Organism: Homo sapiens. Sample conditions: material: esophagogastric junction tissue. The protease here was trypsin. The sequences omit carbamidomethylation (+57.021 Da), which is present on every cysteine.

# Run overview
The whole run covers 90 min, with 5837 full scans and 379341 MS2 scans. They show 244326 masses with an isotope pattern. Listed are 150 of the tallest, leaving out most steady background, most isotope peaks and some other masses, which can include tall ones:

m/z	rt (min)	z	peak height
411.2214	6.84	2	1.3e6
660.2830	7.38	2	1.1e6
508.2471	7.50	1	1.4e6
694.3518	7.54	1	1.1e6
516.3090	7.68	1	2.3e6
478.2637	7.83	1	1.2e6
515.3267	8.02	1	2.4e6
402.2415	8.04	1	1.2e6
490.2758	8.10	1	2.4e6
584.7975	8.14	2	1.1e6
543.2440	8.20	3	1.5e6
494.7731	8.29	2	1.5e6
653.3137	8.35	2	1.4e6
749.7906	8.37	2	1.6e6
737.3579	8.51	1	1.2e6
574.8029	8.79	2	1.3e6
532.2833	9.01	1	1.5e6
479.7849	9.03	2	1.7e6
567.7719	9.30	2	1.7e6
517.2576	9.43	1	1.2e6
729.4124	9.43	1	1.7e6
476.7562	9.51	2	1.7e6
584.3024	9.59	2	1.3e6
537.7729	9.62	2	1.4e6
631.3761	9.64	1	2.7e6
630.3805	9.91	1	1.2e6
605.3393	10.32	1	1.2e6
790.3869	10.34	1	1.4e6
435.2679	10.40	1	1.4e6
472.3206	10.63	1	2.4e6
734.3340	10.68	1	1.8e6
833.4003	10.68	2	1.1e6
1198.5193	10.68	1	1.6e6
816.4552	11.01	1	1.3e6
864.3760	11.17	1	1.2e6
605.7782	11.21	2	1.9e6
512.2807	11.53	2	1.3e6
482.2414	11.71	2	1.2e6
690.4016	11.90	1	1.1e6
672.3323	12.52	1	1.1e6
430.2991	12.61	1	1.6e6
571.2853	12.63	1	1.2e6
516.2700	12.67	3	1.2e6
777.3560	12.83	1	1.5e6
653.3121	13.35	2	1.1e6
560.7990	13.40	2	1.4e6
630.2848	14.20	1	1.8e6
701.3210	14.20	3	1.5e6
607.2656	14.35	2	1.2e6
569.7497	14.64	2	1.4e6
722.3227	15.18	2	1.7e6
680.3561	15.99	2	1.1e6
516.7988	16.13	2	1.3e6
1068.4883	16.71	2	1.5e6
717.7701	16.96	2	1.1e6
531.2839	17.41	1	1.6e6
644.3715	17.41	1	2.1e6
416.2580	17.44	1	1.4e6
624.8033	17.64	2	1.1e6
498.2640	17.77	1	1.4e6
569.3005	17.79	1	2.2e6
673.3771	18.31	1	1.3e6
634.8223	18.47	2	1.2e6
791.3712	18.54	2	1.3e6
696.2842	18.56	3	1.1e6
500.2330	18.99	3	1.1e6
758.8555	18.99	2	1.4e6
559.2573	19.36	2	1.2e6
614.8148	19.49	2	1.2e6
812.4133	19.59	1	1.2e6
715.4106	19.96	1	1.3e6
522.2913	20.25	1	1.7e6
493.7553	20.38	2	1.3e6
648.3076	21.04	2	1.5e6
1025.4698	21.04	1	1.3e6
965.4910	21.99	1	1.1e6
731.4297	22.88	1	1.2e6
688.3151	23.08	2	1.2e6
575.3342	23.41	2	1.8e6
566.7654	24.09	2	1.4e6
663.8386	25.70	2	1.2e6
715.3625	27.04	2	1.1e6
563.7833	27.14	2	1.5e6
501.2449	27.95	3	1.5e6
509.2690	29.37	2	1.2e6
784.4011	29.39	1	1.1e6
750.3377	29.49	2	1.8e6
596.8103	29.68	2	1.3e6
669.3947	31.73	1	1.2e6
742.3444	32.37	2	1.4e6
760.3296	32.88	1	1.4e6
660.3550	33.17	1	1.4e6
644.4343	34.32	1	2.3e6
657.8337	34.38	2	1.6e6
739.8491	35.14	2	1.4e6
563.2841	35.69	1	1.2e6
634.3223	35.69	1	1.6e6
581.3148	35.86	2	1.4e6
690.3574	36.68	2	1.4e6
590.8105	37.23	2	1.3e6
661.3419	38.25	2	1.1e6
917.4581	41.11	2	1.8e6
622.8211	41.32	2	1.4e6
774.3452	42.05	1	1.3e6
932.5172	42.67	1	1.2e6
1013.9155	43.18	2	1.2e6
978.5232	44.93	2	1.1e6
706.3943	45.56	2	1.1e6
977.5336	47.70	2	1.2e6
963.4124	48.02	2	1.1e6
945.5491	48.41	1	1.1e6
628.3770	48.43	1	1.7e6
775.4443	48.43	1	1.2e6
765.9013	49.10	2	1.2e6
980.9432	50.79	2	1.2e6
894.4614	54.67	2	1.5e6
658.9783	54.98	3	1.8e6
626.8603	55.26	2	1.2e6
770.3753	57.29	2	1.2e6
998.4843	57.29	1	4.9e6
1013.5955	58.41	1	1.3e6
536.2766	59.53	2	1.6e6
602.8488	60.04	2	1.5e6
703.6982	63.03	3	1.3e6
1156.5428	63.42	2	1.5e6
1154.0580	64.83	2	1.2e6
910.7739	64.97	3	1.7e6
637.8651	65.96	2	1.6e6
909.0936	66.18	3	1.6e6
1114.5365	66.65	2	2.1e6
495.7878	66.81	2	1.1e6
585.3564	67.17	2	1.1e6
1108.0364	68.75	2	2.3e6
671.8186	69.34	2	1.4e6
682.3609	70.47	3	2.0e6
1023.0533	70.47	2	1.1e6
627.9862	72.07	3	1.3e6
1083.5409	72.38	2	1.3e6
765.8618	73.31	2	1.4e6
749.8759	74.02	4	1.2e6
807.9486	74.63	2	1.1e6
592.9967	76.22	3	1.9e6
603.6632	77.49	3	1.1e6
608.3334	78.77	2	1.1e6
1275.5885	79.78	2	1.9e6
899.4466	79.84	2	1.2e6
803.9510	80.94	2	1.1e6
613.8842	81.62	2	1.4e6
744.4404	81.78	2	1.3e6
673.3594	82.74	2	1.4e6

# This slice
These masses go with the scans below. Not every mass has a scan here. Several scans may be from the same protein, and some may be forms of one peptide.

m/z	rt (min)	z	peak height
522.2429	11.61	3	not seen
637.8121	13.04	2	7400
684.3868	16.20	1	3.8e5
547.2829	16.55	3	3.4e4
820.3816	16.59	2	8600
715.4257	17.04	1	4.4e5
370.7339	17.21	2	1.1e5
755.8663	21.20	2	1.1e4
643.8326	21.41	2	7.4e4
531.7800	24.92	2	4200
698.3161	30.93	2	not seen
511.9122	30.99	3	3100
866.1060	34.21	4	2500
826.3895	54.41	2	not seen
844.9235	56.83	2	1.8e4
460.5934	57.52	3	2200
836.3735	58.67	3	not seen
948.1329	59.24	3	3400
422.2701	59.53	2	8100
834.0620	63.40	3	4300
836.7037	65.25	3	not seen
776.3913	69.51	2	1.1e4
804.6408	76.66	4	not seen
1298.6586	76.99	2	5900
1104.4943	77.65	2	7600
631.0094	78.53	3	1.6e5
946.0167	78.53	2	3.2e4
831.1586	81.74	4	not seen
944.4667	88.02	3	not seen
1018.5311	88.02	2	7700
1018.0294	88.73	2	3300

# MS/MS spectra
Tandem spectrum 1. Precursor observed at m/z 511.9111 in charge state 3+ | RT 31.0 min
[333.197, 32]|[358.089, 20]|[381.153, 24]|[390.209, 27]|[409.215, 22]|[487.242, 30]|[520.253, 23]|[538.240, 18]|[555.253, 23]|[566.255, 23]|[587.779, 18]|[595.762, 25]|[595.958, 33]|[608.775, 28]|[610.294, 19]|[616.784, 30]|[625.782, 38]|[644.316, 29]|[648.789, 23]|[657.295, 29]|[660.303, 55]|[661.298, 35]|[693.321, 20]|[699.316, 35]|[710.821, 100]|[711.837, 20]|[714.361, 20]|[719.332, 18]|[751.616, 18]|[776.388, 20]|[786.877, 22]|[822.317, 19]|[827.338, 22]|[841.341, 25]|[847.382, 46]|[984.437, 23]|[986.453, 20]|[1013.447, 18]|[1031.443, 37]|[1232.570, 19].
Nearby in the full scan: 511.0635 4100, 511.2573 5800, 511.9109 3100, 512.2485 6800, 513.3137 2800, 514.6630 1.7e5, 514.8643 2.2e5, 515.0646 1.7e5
Ion assignments: 333.197 y2+, 390.209 y3+, 566.255 y9++, 616.784 y10++, 660.303 y11++, 710.821 y12++, 719.332 y6+, 847.382 y7+, 984.437 y8+, 1232.570 y10+
Assignment: ITSTFHQDVDGWK - 0.99

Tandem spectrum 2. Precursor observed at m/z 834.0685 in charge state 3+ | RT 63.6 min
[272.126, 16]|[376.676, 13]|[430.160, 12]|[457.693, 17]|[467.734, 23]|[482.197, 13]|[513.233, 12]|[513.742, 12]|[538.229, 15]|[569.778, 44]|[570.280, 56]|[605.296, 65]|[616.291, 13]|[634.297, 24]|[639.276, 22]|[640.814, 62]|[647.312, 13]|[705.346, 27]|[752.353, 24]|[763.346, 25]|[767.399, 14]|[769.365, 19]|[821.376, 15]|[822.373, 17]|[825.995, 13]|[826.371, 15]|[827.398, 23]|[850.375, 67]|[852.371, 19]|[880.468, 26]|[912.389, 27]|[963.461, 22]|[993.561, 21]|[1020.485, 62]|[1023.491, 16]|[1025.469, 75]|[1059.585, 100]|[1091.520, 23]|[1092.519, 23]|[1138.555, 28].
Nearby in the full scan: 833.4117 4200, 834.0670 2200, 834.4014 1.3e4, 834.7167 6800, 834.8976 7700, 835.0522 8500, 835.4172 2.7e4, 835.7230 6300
Ion assignments: 376.676 b7++, 513.233 b9++, 538.229 b5+, 569.778 b10++, 570.280 b10++ M+1, 605.296 b11++, 616.291 y5-H2O+, 634.297 y5+, 639.276 b6+, 640.814 b12++, 705.346 b13++, 752.353 b7+, 763.346 y6+, 769.365 b15++, 850.375 y7+, 912.389 b8+, 963.461 y8+, 1020.485 y9+, 1023.491 y19-H2O++, 1025.469 b9+, 1091.520 y10+, 1092.519 y10+ M+1, 1138.555 b10+
Assignment: HPDSTTLCLIAAEAGLSEEETQK - 0.99

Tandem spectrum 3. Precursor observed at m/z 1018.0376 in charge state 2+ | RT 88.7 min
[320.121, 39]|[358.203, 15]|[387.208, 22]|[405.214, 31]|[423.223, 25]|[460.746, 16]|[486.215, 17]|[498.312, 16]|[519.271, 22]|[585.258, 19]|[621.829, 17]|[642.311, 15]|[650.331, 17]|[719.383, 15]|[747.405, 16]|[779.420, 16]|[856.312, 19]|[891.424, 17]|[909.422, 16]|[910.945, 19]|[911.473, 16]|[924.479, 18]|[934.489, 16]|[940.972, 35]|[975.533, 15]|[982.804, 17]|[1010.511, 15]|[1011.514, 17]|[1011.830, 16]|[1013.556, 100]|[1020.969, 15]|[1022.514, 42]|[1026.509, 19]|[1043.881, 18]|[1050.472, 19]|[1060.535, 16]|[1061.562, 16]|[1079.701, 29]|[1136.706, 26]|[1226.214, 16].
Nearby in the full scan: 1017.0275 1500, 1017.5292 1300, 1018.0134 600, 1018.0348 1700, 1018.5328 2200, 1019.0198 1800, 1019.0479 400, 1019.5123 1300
Ion assignments: 320.121 b3+, 519.271 y5+, 719.383 y14-H2O++, 891.424 b8-H2O+, 909.422 b8+, 1013.556 y10+, 1022.514 b9+
Assignment: FDGIFESLLPINGLLSGDK - 0.60

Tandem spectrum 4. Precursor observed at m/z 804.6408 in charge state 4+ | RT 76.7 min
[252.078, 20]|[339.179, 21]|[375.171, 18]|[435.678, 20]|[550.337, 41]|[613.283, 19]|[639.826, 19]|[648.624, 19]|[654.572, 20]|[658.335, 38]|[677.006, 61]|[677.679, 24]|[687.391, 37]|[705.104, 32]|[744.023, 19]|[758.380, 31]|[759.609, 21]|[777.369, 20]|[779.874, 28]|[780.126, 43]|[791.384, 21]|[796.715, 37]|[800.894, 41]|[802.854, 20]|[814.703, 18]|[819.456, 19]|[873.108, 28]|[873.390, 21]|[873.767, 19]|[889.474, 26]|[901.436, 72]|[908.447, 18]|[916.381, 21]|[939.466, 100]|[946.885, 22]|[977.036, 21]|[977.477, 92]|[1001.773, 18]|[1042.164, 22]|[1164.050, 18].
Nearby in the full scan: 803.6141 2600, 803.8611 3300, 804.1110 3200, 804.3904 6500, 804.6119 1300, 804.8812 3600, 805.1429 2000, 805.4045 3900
Ion assignments: 550.337 y4+, 677.006 y17+++, 687.391 y5+, 779.874 y26++++, 780.126 y26++++ M+1, 889.474 y7+, 901.436 y23+++, 977.477 y25+++, 1164.050 b20++
Assignment: VWDLSDIDKDGHLDRDEFAVAMHLVYR - 0.60

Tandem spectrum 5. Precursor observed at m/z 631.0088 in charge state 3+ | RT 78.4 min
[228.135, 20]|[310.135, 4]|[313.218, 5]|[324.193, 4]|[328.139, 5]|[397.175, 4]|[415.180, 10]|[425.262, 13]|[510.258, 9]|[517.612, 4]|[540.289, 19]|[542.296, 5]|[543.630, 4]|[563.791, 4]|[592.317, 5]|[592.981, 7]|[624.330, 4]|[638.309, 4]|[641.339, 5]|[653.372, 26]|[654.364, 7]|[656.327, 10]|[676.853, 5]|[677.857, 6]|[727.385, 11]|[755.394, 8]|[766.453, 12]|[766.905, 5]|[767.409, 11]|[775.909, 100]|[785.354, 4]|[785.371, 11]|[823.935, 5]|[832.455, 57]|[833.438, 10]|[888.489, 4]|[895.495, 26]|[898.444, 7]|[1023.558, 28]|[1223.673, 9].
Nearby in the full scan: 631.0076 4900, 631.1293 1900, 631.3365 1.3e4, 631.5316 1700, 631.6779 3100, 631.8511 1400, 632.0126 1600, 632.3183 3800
Ion assignments: 228.135 b2+, 324.193 b3-NH3+, 415.180 internal P(ox)AET, 425.262 y3+, 517.612 y13+++, 540.289 y4+, 653.372 y5+, 656.327 internal P(ox)AETLQ, 755.394 b7+, 766.453 y6+, 766.905 y13-H2O++, 775.909 y13++, 823.935 y14-NH3++, 832.455 y14++, 895.495 y7+, 1023.558 y8+
Assignment: VQLP(ox)AETLQELLDLHR - 0.40

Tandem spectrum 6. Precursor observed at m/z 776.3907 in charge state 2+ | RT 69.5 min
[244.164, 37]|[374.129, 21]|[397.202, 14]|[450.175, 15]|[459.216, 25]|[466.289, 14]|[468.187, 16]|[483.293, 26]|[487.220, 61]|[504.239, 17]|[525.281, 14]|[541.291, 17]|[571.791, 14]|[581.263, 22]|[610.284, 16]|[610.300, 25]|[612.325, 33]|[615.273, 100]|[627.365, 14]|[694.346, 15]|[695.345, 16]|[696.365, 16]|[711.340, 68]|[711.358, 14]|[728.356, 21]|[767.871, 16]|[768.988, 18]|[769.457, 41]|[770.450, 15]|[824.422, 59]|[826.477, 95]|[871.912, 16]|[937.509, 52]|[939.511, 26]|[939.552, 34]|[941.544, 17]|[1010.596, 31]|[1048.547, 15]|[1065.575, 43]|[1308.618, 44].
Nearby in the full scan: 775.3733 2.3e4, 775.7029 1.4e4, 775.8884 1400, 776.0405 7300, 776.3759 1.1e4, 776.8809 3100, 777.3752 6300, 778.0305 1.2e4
Ion assignments: 244.164 y2+, 374.129 b3+, 487.220 b4+, 610.300 y5+, 615.273 b5+, 694.346 b12-H2O++, 711.340 y6+, 728.356 b6+, 767.871 parent-NH3++, 824.422 y7+, 937.509 y8+, 1048.547 y9-NH3+, 1065.575 y9+, 1308.618 b11+
Assignment: (pyro)-QFDIQLLTHNDPK - 0.99

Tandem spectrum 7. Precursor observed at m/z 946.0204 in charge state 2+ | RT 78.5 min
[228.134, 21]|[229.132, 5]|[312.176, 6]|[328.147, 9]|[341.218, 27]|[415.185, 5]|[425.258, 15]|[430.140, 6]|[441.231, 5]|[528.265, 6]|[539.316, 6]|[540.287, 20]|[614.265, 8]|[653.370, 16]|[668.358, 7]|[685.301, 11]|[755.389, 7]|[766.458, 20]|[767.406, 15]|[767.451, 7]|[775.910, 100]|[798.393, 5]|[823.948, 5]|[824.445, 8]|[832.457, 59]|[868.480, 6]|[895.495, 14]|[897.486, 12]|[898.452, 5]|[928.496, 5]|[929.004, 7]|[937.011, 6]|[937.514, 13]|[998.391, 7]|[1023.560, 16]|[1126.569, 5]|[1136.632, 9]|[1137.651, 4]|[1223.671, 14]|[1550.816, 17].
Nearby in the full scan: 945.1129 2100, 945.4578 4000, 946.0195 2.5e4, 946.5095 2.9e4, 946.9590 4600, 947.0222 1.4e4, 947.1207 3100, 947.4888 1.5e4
Ion assignments: 228.134 b2+, 312.176 y2+, 341.218 b3+, 415.185 internal P(ox)AET, 425.258 y3+, 528.265 internal P(ox)AETL, 540.287 y4+, 653.370 y5+, 755.389 b7+, 766.458 y6+, 767.406 y13-NH3++, 775.910 y13++, 823.948 y14-NH3++, 824.445 y14-NH3++ M+1, 832.457 y14++, 868.480 b8+, 895.495 y7+, 937.011 parent-H2O++, 937.514 parent-NH3++, 1023.560 y8+, 1136.632 y9+, 1550.816 y13+
Assignment: VQLP(ox)AETLQELLDLHR - 0.70

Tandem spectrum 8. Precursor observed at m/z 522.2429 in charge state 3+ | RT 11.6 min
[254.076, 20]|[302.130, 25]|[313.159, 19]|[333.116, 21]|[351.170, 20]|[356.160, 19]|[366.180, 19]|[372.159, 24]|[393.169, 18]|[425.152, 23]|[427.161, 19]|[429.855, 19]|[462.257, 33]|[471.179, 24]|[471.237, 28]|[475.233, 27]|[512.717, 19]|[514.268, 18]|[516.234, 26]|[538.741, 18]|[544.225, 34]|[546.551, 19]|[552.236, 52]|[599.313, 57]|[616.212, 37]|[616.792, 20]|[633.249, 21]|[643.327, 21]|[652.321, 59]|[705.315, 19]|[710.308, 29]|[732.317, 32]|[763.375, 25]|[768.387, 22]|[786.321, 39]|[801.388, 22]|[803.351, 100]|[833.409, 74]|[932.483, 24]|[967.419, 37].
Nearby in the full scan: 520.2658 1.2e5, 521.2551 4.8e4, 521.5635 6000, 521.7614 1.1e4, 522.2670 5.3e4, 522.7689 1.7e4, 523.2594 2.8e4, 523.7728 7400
Ion assignments: 333.116 b3+, 393.169 b7-H2O++, 462.257 y4+, 471.237 internal AHYV, 516.234 parent-H2O+++, 552.236 b9++, 599.313 y5+, 633.249 b5+, 643.327 y11-H2O++, 652.321 y11++, 732.317 b6+, 803.351 b7+, 833.409 y7+, 932.483 y8+
Assignment: CTAHYVAYHVESK - 0.99

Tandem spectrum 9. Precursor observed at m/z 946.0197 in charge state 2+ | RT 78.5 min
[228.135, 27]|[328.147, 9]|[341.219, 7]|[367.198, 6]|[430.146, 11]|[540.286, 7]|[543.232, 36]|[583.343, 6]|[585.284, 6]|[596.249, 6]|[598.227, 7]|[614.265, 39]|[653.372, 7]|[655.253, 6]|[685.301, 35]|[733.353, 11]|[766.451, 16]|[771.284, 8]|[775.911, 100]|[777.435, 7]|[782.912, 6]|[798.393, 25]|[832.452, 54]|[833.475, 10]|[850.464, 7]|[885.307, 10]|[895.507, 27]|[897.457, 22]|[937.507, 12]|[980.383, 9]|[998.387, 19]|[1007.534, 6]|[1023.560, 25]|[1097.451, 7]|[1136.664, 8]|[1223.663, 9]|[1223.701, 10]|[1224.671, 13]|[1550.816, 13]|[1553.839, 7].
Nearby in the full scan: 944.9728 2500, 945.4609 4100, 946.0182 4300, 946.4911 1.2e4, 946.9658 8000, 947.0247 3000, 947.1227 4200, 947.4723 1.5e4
Ion assignments: 228.135 b2+, 341.219 b3+, 540.286 y4+, 653.372 y5+, 766.451 y6+, 775.911 y13++, 832.452 y14++, 850.464 b8-H2O+, 895.507 y7+, 937.507 parent-NH3++, 1023.560 y8+, 1550.816 y13+
Assignment: VQLP(ox)AETLQELLDLHR - 0.70

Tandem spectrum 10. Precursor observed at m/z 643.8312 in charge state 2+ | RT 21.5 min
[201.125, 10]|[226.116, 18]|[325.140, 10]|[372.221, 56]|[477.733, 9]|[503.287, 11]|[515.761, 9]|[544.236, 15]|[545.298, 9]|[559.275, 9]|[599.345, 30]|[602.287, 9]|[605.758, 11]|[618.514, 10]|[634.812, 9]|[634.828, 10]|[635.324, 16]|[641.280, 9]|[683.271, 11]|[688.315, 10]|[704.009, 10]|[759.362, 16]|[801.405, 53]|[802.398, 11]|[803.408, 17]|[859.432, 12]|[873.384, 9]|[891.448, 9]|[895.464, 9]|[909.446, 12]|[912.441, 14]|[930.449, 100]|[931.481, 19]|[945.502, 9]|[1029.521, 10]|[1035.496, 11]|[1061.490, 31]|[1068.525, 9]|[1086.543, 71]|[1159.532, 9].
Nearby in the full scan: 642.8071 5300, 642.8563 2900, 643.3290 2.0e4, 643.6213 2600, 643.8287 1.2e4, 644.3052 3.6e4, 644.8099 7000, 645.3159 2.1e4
Ion assignments: 201.125 b2+, 226.116 internal QP, 372.221 y3+, 599.345 y5+, 634.828 parent-H2O++, 635.324 parent-NH3++, 688.315 b7+, 801.405 y7+, 912.441 y8-H2O+, 930.449 y8+, 1029.521 y9+, 1068.525 y10-H2O+, 1086.543 y10+
Assignment: SLGVESDVQPQK - 0.99

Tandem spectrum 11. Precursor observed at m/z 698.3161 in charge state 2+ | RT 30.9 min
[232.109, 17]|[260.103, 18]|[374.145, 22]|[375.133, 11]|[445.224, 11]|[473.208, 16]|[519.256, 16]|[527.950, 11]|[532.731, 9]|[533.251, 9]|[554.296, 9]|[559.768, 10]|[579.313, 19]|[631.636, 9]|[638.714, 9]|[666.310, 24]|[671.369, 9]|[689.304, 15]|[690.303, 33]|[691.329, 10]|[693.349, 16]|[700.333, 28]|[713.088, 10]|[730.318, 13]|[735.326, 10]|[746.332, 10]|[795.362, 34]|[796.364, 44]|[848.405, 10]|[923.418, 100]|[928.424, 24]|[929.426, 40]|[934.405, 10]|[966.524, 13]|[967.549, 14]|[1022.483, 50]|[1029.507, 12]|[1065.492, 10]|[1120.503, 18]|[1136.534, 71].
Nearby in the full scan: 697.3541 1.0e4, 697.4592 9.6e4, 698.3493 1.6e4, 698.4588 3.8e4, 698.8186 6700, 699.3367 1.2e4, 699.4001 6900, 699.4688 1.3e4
Ion assignments: 232.109 a2+, 260.103 b2+, 374.145 b3+, 519.256 y4+, 559.768 y9-H2O++, 666.310 y5+, 689.304 parent-H2O++, 730.318 b6+, 795.362 y6+, 923.418 y7+, 1022.483 y8+, 1136.534 y9+
Assignment: CVNVQEFEQSR - 0.99

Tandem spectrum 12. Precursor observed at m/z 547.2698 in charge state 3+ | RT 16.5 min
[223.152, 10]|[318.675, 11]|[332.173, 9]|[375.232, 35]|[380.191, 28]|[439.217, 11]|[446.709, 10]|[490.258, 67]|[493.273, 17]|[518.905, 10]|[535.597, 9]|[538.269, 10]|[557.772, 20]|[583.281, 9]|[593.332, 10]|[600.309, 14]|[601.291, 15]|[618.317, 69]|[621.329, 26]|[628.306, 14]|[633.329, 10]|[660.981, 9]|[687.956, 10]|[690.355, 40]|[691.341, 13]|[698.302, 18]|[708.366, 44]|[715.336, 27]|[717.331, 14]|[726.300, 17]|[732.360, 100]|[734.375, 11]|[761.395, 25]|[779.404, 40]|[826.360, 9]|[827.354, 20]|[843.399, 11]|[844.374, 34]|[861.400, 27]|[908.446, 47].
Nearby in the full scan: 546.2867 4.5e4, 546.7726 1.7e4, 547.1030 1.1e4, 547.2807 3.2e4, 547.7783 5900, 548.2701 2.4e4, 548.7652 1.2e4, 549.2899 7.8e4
Ion assignments: 375.232 y3+, 380.191 b3+, 490.258 y4+, 493.273 b4+, 600.309 y5-H2O+, 601.291 y5-NH3+, 618.317 y5+, 621.329 b5+, 690.355 b6-H2O+, 691.341 b6-NH3+, 708.366 b6+, 715.336 y6-NH3+, 732.360 y6+, 761.395 b7-H2O+, 779.404 b7+, 843.399 y7-H2O+, 844.374 y7-NH3+, 861.400 y7+, 908.446 b8+
Assignment: LEHLQSAENQDSLR - 0.99

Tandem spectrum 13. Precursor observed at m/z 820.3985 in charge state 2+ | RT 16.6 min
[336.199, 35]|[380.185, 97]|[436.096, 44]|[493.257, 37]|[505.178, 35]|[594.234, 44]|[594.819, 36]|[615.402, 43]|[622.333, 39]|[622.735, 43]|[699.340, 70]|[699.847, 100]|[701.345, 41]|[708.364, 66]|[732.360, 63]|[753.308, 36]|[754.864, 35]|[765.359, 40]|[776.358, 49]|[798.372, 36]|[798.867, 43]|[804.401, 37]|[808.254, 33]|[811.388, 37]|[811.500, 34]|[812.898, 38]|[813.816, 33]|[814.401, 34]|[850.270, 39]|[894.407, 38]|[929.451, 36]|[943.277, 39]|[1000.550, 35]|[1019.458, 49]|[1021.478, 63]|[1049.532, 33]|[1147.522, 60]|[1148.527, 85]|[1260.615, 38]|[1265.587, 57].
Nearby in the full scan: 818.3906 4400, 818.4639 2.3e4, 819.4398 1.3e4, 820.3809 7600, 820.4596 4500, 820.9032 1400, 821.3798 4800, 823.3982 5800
The same neutral mass as scan 12, in a different charge state and at about the same time. Recurring here: that scan's b3+, b6+ and y6+.
Ion assignments: 380.185 b3+, 699.340 y12++, 699.847 y12++ M+1, 708.364 b6+, 732.360 y6+, 754.864 y13-H2O++, 811.388 parent-H2O++, 1019.458 y9+, 1147.522 y10+, 1148.527 y10+ M+1, 1260.615 y11+, 1265.587 b11+
Assignment: LEHLQSAENQDSLR - 0.99

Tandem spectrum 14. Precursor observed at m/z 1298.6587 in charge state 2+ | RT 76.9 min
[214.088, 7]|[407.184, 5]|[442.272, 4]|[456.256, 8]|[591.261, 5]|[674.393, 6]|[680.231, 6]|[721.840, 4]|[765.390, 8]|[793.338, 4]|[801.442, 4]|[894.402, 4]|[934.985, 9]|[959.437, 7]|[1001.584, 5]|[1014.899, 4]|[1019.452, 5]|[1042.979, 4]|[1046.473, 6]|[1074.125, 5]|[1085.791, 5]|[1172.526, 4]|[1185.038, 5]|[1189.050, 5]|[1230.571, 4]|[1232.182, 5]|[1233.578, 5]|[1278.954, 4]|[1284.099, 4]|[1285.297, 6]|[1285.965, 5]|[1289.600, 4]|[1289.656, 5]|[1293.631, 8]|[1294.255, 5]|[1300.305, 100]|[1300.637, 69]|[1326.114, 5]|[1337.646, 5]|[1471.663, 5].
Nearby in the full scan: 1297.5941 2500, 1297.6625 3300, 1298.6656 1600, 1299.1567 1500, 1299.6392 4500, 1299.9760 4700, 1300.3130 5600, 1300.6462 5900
Ion assignments: none
Assignment: unidentified

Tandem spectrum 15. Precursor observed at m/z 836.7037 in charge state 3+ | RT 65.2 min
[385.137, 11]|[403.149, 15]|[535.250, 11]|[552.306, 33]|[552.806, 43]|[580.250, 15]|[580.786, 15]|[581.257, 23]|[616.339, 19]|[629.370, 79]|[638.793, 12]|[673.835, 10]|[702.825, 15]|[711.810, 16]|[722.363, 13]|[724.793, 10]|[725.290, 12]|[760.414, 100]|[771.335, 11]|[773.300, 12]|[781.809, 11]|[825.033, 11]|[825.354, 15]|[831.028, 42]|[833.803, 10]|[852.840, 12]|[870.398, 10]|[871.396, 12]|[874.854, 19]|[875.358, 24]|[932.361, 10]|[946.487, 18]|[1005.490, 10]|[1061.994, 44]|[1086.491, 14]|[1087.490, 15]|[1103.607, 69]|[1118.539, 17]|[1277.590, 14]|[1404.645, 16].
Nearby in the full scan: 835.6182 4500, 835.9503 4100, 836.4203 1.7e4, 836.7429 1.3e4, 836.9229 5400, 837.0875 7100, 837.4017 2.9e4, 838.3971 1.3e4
Ion assignments: 385.137 b4-H2O+, 403.149 b4+, 629.370 y5+, 711.810 y11++, 724.793 b13++, 725.290 b13++ M+1, 760.414 y6+, 773.300 b14-NH3++, 781.809 b14++, 831.028 parent-NH3+++, 874.854 b15++, 875.358 b15++ M+1, 946.487 y7+, 1086.491 b10+, 1087.490 b10+ M+1
Assignment: N(deam)GETYNGHLVSCDNWMNINLR - 0.80

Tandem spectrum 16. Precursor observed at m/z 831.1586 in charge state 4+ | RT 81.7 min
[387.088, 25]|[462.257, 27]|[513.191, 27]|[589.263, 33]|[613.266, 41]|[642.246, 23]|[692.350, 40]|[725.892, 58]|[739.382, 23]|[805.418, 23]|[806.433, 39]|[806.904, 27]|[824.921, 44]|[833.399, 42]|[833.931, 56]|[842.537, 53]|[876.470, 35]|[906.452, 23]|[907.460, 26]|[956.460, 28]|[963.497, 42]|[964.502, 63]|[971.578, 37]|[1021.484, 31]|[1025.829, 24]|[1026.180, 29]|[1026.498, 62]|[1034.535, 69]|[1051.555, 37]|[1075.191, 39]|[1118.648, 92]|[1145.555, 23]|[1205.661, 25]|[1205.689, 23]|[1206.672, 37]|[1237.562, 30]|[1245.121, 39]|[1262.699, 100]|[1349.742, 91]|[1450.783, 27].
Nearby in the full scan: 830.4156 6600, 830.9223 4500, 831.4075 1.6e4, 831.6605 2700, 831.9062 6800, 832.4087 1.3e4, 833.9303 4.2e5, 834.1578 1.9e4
Ion assignments: 462.257 y4+, 692.350 y6+, 805.418 y7+, 876.470 y8+, 906.452 y24+++, 956.460 b17-NH3++, 963.497 y9+, 1025.829 y28+++, 1034.535 y10+
Assignment: VFDSGVMVIELQSHKEEEMVASALETVSEK - 0.90

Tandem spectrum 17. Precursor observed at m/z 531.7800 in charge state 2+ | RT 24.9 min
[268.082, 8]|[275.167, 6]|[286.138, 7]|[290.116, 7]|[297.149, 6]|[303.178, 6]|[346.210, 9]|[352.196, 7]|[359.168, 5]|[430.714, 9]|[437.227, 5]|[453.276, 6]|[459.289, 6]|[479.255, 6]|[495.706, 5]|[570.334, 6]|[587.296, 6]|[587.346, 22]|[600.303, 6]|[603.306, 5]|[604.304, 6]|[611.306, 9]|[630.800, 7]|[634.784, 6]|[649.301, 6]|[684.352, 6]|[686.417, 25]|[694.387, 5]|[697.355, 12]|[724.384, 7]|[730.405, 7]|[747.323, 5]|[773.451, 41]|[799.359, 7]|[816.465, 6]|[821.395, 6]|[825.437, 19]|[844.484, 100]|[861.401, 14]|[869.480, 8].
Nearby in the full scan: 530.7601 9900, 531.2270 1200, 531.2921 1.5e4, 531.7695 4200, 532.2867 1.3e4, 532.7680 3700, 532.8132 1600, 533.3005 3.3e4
Ion assignments: 275.167 y3+, 290.116 b3+, 346.210 y4+, 459.289 y5+, 479.255 y10-H2O++, 587.346 y6+, 686.417 y7+, 773.451 y8+, 844.484 y9+
Assignment: SMASVQLAGAK - 0.99

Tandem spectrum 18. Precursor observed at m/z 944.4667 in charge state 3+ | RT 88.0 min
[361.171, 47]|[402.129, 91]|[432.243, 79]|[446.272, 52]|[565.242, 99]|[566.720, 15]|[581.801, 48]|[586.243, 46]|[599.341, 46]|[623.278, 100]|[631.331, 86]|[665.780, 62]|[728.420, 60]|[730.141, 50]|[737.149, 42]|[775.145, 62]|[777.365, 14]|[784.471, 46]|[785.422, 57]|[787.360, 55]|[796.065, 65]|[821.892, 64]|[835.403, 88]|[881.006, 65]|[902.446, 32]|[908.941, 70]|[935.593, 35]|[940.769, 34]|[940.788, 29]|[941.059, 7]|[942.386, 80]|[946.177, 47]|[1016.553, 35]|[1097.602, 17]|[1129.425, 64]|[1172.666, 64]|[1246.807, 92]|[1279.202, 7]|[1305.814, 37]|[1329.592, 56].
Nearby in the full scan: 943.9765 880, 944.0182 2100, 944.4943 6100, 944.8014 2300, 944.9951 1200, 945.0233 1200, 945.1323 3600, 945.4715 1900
Ion assignments: 565.242 b9++, 581.801 y11++, 631.331 y12++, 777.365 b13-NH3++, 835.403 b14++, 902.446 y9+, 908.941 b15++, 1329.592 b11+
Assignment: NHECCMAILLSQIVFIEEQAAGIGK - 0.90

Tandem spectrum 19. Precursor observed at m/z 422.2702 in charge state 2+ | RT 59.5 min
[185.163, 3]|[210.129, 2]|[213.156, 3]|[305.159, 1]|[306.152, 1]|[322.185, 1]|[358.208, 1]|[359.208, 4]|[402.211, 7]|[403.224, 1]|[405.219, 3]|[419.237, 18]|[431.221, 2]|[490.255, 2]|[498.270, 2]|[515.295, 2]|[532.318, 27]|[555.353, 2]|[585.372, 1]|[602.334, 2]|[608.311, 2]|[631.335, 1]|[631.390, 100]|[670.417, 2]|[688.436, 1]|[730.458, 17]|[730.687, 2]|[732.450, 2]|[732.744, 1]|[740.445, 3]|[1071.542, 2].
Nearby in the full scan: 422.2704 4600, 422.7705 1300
Ion assignments: 185.163 a2+, 213.156 b2+, 305.159 y2-NH3+, 322.185 y2+, 358.208 internal LPF, 402.211 y3-NH3+, 419.237 y3+, 515.295 y4-NH3+, 532.318 y4+, 631.390 y5+, 730.458 y6+
Assignment: LVVLPFR - 0.95

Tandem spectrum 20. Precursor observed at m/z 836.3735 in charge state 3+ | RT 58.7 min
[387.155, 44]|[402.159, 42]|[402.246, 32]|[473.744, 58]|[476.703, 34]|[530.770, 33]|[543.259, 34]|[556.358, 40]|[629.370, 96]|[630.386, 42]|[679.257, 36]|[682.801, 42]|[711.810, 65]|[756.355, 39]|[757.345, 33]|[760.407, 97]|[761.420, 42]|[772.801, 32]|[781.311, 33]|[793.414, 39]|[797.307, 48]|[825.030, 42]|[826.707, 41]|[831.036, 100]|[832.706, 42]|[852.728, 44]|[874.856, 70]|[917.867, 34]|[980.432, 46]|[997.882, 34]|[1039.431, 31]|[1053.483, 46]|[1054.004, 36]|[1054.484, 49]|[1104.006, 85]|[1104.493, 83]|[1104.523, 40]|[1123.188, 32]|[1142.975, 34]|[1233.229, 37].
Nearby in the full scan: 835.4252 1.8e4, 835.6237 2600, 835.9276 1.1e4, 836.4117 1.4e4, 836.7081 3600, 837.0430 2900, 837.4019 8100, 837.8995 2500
Ion assignments: 402.159 b4+, 402.246 y3+, 473.744 y7++, 530.770 y8++, 543.259 b10++, 629.370 y5+, 679.257 b6+, 711.810 y11++, 760.407 y6+, 772.801 b14-NH3++, 781.311 b14++, 1053.483 y17++, 1104.006 y18++
Assignment: NGETYNGHLVSCDNWMNINLR - 0.90

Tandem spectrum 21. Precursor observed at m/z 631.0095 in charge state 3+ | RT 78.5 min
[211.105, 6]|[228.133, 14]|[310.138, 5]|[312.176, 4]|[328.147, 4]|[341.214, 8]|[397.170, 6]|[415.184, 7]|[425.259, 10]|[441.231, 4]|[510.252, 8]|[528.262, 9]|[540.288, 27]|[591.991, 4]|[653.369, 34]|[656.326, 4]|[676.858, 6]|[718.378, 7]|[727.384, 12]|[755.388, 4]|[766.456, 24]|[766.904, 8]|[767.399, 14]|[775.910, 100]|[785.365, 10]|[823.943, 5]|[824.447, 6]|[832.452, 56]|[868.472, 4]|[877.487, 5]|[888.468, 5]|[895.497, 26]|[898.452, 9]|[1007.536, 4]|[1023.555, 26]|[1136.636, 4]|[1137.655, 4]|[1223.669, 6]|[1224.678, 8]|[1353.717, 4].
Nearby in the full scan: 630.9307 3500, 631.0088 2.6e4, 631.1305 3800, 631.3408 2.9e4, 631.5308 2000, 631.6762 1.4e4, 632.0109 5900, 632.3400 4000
Ion assignments: 211.105 b2-NH3+, 228.133 b2+, 312.176 y2+, 341.214 b3+, 425.259 y3+, 528.262 internal P(ox)AETL, 540.288 y4+, 653.369 y5+, 656.326 internal P(ox)AETLQ, 755.388 b7+, 766.456 y6+, 766.904 y13-H2O++, 767.399 y13-NH3++, 775.910 y13++, 823.943 y14-NH3++, 824.447 y14-NH3++ M+1, 832.452 y14++, 868.472 b8+, 877.487 y7-H2O+, 895.497 y7+, 1023.555 y8+, 1136.636 y9+
Assignment: VQLP(ox)AETLQELLDLHR - 0.40

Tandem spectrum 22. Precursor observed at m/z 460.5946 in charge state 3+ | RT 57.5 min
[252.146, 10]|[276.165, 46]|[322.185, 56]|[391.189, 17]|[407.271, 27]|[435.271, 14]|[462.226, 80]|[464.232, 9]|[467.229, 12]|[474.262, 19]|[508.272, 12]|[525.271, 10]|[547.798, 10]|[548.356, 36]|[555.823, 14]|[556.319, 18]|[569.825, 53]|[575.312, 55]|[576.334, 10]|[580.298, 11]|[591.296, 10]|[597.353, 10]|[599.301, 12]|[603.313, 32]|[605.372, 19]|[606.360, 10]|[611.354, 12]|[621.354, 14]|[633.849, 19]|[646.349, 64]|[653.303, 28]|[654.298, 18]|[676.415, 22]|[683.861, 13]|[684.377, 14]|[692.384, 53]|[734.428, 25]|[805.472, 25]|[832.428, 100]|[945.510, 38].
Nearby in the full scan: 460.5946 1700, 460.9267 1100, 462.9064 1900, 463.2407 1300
Ion assignments: 276.165 y2+, 322.185 internal LAH, 391.189 y3+, 435.271 b4+, 462.226 y4+, 548.356 b5+, 575.312 y5+, 633.849 y11++, 646.349 y6+, 734.428 b6+, 805.472 b7+, 832.428 y7+, 945.510 y8+
Assignment: LLAHIWALADTR - 0.99

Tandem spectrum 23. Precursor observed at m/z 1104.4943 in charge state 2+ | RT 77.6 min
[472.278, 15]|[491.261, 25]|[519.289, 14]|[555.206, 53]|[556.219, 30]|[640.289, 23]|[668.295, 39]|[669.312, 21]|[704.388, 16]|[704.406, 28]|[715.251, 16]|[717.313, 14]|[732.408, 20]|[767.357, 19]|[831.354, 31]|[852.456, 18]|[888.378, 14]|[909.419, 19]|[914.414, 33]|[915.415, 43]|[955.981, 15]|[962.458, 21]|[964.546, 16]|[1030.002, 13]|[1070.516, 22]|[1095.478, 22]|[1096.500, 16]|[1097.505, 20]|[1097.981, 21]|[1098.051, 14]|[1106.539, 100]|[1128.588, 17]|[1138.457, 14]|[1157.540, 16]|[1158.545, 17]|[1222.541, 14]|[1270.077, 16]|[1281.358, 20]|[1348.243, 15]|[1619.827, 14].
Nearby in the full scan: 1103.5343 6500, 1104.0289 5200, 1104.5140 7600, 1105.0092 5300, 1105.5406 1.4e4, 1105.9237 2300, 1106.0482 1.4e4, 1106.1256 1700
Ion assignments: 555.206 b4+, 668.295 b5+, 767.357 y7+, 831.354 b6+, 888.378 b7+, 914.414 y8+, 1070.516 y10+, 1095.478 parent-H2O++, 1138.457 b9+, 1157.540 y11+, 1158.545 y11+ M+1
Assignment: YFEDIYGYSGVFICGPSPH - 0.90

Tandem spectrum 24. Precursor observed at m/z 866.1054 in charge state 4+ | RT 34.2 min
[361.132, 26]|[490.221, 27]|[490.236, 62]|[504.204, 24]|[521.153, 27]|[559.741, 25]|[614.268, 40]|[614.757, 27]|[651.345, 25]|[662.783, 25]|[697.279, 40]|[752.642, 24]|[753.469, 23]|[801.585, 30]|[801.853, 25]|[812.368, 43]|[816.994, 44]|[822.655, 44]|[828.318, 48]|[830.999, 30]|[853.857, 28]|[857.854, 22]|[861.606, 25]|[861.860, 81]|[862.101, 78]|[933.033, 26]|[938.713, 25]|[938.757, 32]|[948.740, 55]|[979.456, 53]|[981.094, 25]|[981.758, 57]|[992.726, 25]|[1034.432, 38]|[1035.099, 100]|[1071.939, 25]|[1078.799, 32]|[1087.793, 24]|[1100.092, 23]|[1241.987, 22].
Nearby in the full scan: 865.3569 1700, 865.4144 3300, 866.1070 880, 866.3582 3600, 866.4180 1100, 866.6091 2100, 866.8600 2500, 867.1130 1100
Ion assignments: 361.132 b4+, 490.236 y8++, 651.345 y5+, 828.318 b23+++, 861.606 parent-H2O++++, 861.860 parent-NH3++++, 979.456 y8+, 981.094 y26+++, 1034.432 y27+++, 1241.987 b23++
Assignment: SDGTCVCKPGFGGPNCEHGAFSCPACYNQVK - 0.60

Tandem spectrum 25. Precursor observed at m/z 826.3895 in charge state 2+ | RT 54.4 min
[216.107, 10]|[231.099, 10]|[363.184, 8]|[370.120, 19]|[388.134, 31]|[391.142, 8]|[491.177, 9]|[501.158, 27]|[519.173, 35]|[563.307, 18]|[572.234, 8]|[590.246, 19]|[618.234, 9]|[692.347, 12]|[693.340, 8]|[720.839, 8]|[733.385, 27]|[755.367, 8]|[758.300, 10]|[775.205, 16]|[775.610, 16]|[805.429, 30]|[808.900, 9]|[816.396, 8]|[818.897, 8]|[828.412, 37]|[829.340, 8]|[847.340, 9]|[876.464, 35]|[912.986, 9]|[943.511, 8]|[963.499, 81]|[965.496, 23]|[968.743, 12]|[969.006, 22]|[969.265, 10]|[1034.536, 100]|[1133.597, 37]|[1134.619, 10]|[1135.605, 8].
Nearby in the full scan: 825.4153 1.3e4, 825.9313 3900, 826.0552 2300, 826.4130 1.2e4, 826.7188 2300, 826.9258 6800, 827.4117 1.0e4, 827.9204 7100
Compared with scan 16, this peptide measures about 1669.84 Da lighter. The peaks in common include that scan's y6+, y7+, y8+, y9+ and y10+.
Ion assignments: 231.099 a2+, 363.184 y3+, 370.120 b3-H2O+, 388.134 b3+, 491.177 a4+, 501.158 b4-H2O+, 519.173 b4+, 563.307 y5+, 590.246 a5+, 618.234 b5+, 692.347 y6+, 758.300 b7-H2O+, 805.429 y7+, 829.340 b8-H2O+, 847.340 b8+, 876.464 y8+, 963.499 y9+, 1034.536 y10+, 1133.597 y11+
Assignment: EEEMVASALETVSEK - 0.99

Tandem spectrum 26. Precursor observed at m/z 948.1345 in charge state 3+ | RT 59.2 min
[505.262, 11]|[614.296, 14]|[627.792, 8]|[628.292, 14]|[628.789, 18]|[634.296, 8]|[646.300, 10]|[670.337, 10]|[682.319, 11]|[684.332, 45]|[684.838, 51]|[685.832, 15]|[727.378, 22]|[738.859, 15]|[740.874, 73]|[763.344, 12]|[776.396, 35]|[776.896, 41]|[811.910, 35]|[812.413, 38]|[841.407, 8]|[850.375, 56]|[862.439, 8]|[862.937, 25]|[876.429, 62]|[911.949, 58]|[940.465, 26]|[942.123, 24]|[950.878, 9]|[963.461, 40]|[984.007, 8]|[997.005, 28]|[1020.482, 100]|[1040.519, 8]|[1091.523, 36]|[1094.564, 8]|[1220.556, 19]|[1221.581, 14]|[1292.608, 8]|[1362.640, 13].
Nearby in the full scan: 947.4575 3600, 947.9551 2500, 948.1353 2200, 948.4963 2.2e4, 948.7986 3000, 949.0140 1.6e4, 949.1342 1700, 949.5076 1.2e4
Against scan 2, the neutral mass is about 342.20 Da heavier. Shared peaks include that scan's y5+, y6+, y7+, y8+, y9+ and y10+. Moved by the same mass, divided by the ion's charge: that scan's b9++ to 684.332 (b12++ here), b10++ to 740.874 (b13++ here), b11++ to 776.396 (b14++ here), b12++ to 811.910 (b15++ here), b13++ to 876.429 (b16++ here).
Ion assignments: 505.262 y4+, 627.792 b11++, 634.296 y5+, 646.300 y12++, 684.332 b12++, 684.838 b12++ M+1, 740.874 b13++, 763.344 y6+, 776.396 b14++, 776.896 b14++ M+1, 811.910 b15++, 812.413 b15++ M+1, 850.375 y7+, 876.429 b16++, 911.949 b17++, 940.465 b18++, 942.123 parent-H2O+++, 963.461 y8+, 997.005 b19++, 1020.482 y9+, 1040.519 b20++, 1091.523 y10+, 1220.556 y11+, 1362.640 y13+
Assignment: VDKHPDSTTLCLIAAEAGLSEEETQK - 0.99

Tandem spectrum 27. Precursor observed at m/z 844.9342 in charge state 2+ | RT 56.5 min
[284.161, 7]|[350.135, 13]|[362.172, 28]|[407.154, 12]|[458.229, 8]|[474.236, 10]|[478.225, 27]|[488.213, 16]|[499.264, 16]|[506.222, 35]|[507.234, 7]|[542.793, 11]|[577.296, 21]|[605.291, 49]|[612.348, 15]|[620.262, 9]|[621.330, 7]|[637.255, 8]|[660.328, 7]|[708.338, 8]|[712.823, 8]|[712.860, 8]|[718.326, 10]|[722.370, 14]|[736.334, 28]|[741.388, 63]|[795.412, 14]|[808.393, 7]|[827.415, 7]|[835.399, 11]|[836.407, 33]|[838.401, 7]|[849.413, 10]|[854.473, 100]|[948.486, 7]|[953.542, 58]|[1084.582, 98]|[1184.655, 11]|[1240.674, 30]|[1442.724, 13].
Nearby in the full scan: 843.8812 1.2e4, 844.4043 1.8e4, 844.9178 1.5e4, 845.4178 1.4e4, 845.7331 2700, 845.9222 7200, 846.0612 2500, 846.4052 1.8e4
Ion assignments: 350.135 internal FDS, 362.172 b3+, 407.154 internal FDSG, 488.213 b5-H2O+, 499.264 y4+, 506.222 b5+, 542.793 y9++, 577.296 a6+, 605.291 b6+, 612.348 y5+, 708.338 a7+, 712.860 y13-H2O++, 718.326 b7-H2O+, 736.334 b7+, 741.388 y6+, 795.412 y14++, 835.399 b8+, 854.473 y7+, 948.486 b9+, 953.542 y8+, 1084.582 y9+, 1240.674 y11+, 1442.724 y13+
Assignment: VFDSGVMVIELQSHK - 0.99

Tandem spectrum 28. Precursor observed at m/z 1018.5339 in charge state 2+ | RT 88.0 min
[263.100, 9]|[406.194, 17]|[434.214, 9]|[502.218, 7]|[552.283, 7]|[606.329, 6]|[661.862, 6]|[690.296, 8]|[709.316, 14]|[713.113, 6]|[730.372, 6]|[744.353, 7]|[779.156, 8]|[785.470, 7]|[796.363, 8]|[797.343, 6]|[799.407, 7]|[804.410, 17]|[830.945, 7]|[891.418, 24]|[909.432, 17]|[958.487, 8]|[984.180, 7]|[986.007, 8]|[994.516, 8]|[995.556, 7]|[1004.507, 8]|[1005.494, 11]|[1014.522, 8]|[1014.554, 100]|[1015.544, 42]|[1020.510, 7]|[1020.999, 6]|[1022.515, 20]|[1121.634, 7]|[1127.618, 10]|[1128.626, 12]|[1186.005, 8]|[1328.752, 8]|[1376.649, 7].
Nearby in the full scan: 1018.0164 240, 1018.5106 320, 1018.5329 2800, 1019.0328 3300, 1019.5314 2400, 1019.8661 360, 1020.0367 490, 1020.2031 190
Ion assignments: 263.100 b2+, 406.194 y4+, 709.316 b6+, 796.363 b7+, 804.410 y8+, 891.418 b8-H2O+, 909.432 b8+, 994.516 a9+, 1004.507 b9-H2O+, 1014.554 y10+, 1022.515 b9+, 1127.618 y11+, 1128.626 y11+ M+1
Assignment: FDGIFESLLPIN(deam)GLLSGDK - 0.75

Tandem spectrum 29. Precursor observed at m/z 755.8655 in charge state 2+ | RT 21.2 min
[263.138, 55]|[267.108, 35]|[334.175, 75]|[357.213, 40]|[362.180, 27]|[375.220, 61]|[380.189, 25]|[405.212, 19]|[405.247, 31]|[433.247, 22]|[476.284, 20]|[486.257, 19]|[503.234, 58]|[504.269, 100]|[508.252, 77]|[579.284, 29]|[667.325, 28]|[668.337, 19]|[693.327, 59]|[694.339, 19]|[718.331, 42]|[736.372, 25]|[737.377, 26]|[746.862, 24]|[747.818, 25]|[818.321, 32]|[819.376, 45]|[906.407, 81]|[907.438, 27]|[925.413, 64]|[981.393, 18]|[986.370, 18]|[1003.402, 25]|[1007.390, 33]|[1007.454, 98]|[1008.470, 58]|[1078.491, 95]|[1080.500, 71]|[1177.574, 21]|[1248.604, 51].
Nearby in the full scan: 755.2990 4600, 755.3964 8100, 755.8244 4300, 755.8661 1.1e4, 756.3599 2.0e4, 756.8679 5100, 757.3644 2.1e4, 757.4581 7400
Ion assignments: 263.138 b2+, 334.175 b3+, 405.212 internal YAVA, 405.247 a4+, 433.247 b4+, 503.234 y4+, 718.331 y6+, 746.862 parent-H2O++, 819.376 y7+, 906.407 y8+, 907.438 b9+, 1007.454 y9+, 1078.491 y10+, 1177.574 y11+, 1248.604 y12+
Assignment: VYAVATSTNTPCAR - 0.99

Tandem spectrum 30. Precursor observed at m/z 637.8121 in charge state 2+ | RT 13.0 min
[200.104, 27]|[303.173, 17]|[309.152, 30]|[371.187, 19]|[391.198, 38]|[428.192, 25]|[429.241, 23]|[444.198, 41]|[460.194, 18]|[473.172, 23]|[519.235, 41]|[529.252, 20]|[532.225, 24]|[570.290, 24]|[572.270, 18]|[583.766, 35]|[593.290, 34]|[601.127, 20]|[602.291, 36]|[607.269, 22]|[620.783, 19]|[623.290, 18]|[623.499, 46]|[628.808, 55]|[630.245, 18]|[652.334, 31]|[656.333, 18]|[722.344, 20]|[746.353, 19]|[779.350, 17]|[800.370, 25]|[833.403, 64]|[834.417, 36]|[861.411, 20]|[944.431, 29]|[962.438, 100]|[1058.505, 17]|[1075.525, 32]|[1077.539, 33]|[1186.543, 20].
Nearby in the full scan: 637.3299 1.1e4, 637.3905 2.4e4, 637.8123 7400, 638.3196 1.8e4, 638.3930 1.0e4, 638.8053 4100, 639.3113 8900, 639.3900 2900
Ion assignments: 200.104 b2+, 519.235 y4+, 529.252 y9-H2O++, 570.290 b5+, 593.290 y10-H2O++, 602.291 y10++, 628.808 parent-H2O++, 833.403 y7+, 944.431 y8-H2O+, 962.438 y8+, 1058.505 y9-NH3+, 1075.525 y9+, 1186.543 y10-NH3+
Assignment: AQLEQSVEENK - 0.99

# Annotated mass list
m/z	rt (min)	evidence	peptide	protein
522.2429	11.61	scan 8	CTAHYVAYHVESK	CPSF1
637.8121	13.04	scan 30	AQLEQSVEENK	PPP1R9B
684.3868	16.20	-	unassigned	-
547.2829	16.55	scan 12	LEHLQSAENQDSLR	STON1
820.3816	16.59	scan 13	LEHLQSAENQDSLR	STON1
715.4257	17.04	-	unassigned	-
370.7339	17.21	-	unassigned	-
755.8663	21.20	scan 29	VYAVATSTNTPCAR	CPSF1
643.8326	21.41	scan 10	SLGVESDVQPQK	STON1
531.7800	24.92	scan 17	SMASVQLAGAK	CPSF1
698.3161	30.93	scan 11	CVNVQEFEQSR	STON1
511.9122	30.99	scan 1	ITSTFHQDVDGWK	LAMC2
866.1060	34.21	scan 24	SDGTCVCKPGFGGPNCEHGAFSCPACYNQVK (uncertain)	LAMC2, if the peptide is right
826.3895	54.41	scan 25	EEEMVASALETVSEK	VPS36
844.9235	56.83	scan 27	VFDSGVMVIELQSHK	VPS36
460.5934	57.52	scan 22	LLAHIWALADTR	EPS15L1
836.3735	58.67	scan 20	NGETYNGHLVSCDNWMNINLR	LSM4
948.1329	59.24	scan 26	VDKHPDSTTLCLIAAEAGLSEEETQK	HOPX (or a close relative)
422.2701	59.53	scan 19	LVVLPFR	CPSF1
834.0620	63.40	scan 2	HPDSTTLCLIAAEAGLSEEETQK	HOPX (or a close relative)
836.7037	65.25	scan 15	N(deam)GETYNGHLVSCDNWMNINLR (uncertain)	LSM4, if the peptide is right
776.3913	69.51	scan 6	(pyro)-QFDIQLLTHNDPK	GCLM
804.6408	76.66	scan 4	VWDLSDIDKDGHLDRDEFAVAMHLVYR (uncertain)	EPS15L1, if the peptide is right
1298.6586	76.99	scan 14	unassigned	-
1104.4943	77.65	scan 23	YFEDIYGYSGVFICGPSPH	CPSF1
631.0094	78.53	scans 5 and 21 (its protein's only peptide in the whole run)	VQLP(ox)AETLQELLDLHR (only a guess)	GBP3, if the peptide is right (rests on one peptide)
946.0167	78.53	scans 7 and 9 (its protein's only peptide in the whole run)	VQLP(ox)AETLQELLDLHR (uncertain)	GBP3, if the peptide is right (rests on one peptide)
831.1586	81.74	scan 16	VFDSGVMVIELQSHKEEEMVASALETVSEK	VPS36
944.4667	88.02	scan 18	NHECCMAILLSQIVFIEEQAAGIGK	VPS36
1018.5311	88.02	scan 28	FDGIFESLLPIN(deam)GLLSGDK (uncertain)	EPS15L1, if the peptide is right
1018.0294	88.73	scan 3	FDGIFESLLPINGLLSGDK (uncertain)	EPS15L1, if the peptide is right

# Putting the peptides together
- Scans 2 and 26: 2 peptides of Isoform 3 of Homeodomain-only protein (HOPX, Q9BPY8-3). These scans cover residues 42-67 of its 91 residues. Each could also come from a close relative.
- Scans 8, 17, 19, 23 and 29: 5 peptides of Cleavage and polyadenylation specificity factor subunit 1 (CPSF1, Q10570). These scans cover residues 80-90, 159-165, 933-951 and 1020-1046 of its 1443 residues.
- Scans 10, 11, 12 and 13: 3 peptides of Stonin-1 (STON1, Q9Y6Q2). These scans cover residues 233-246, 490-500 and 689-700 of its 735 residues.
- Scans 16, 18, 25 and 27: 4 peptides of Vacuolar protein-sorting-associated protein 36 (VPS36, Q86VN1). These scans cover residues 54-78 and 305-334 of its 386 residues.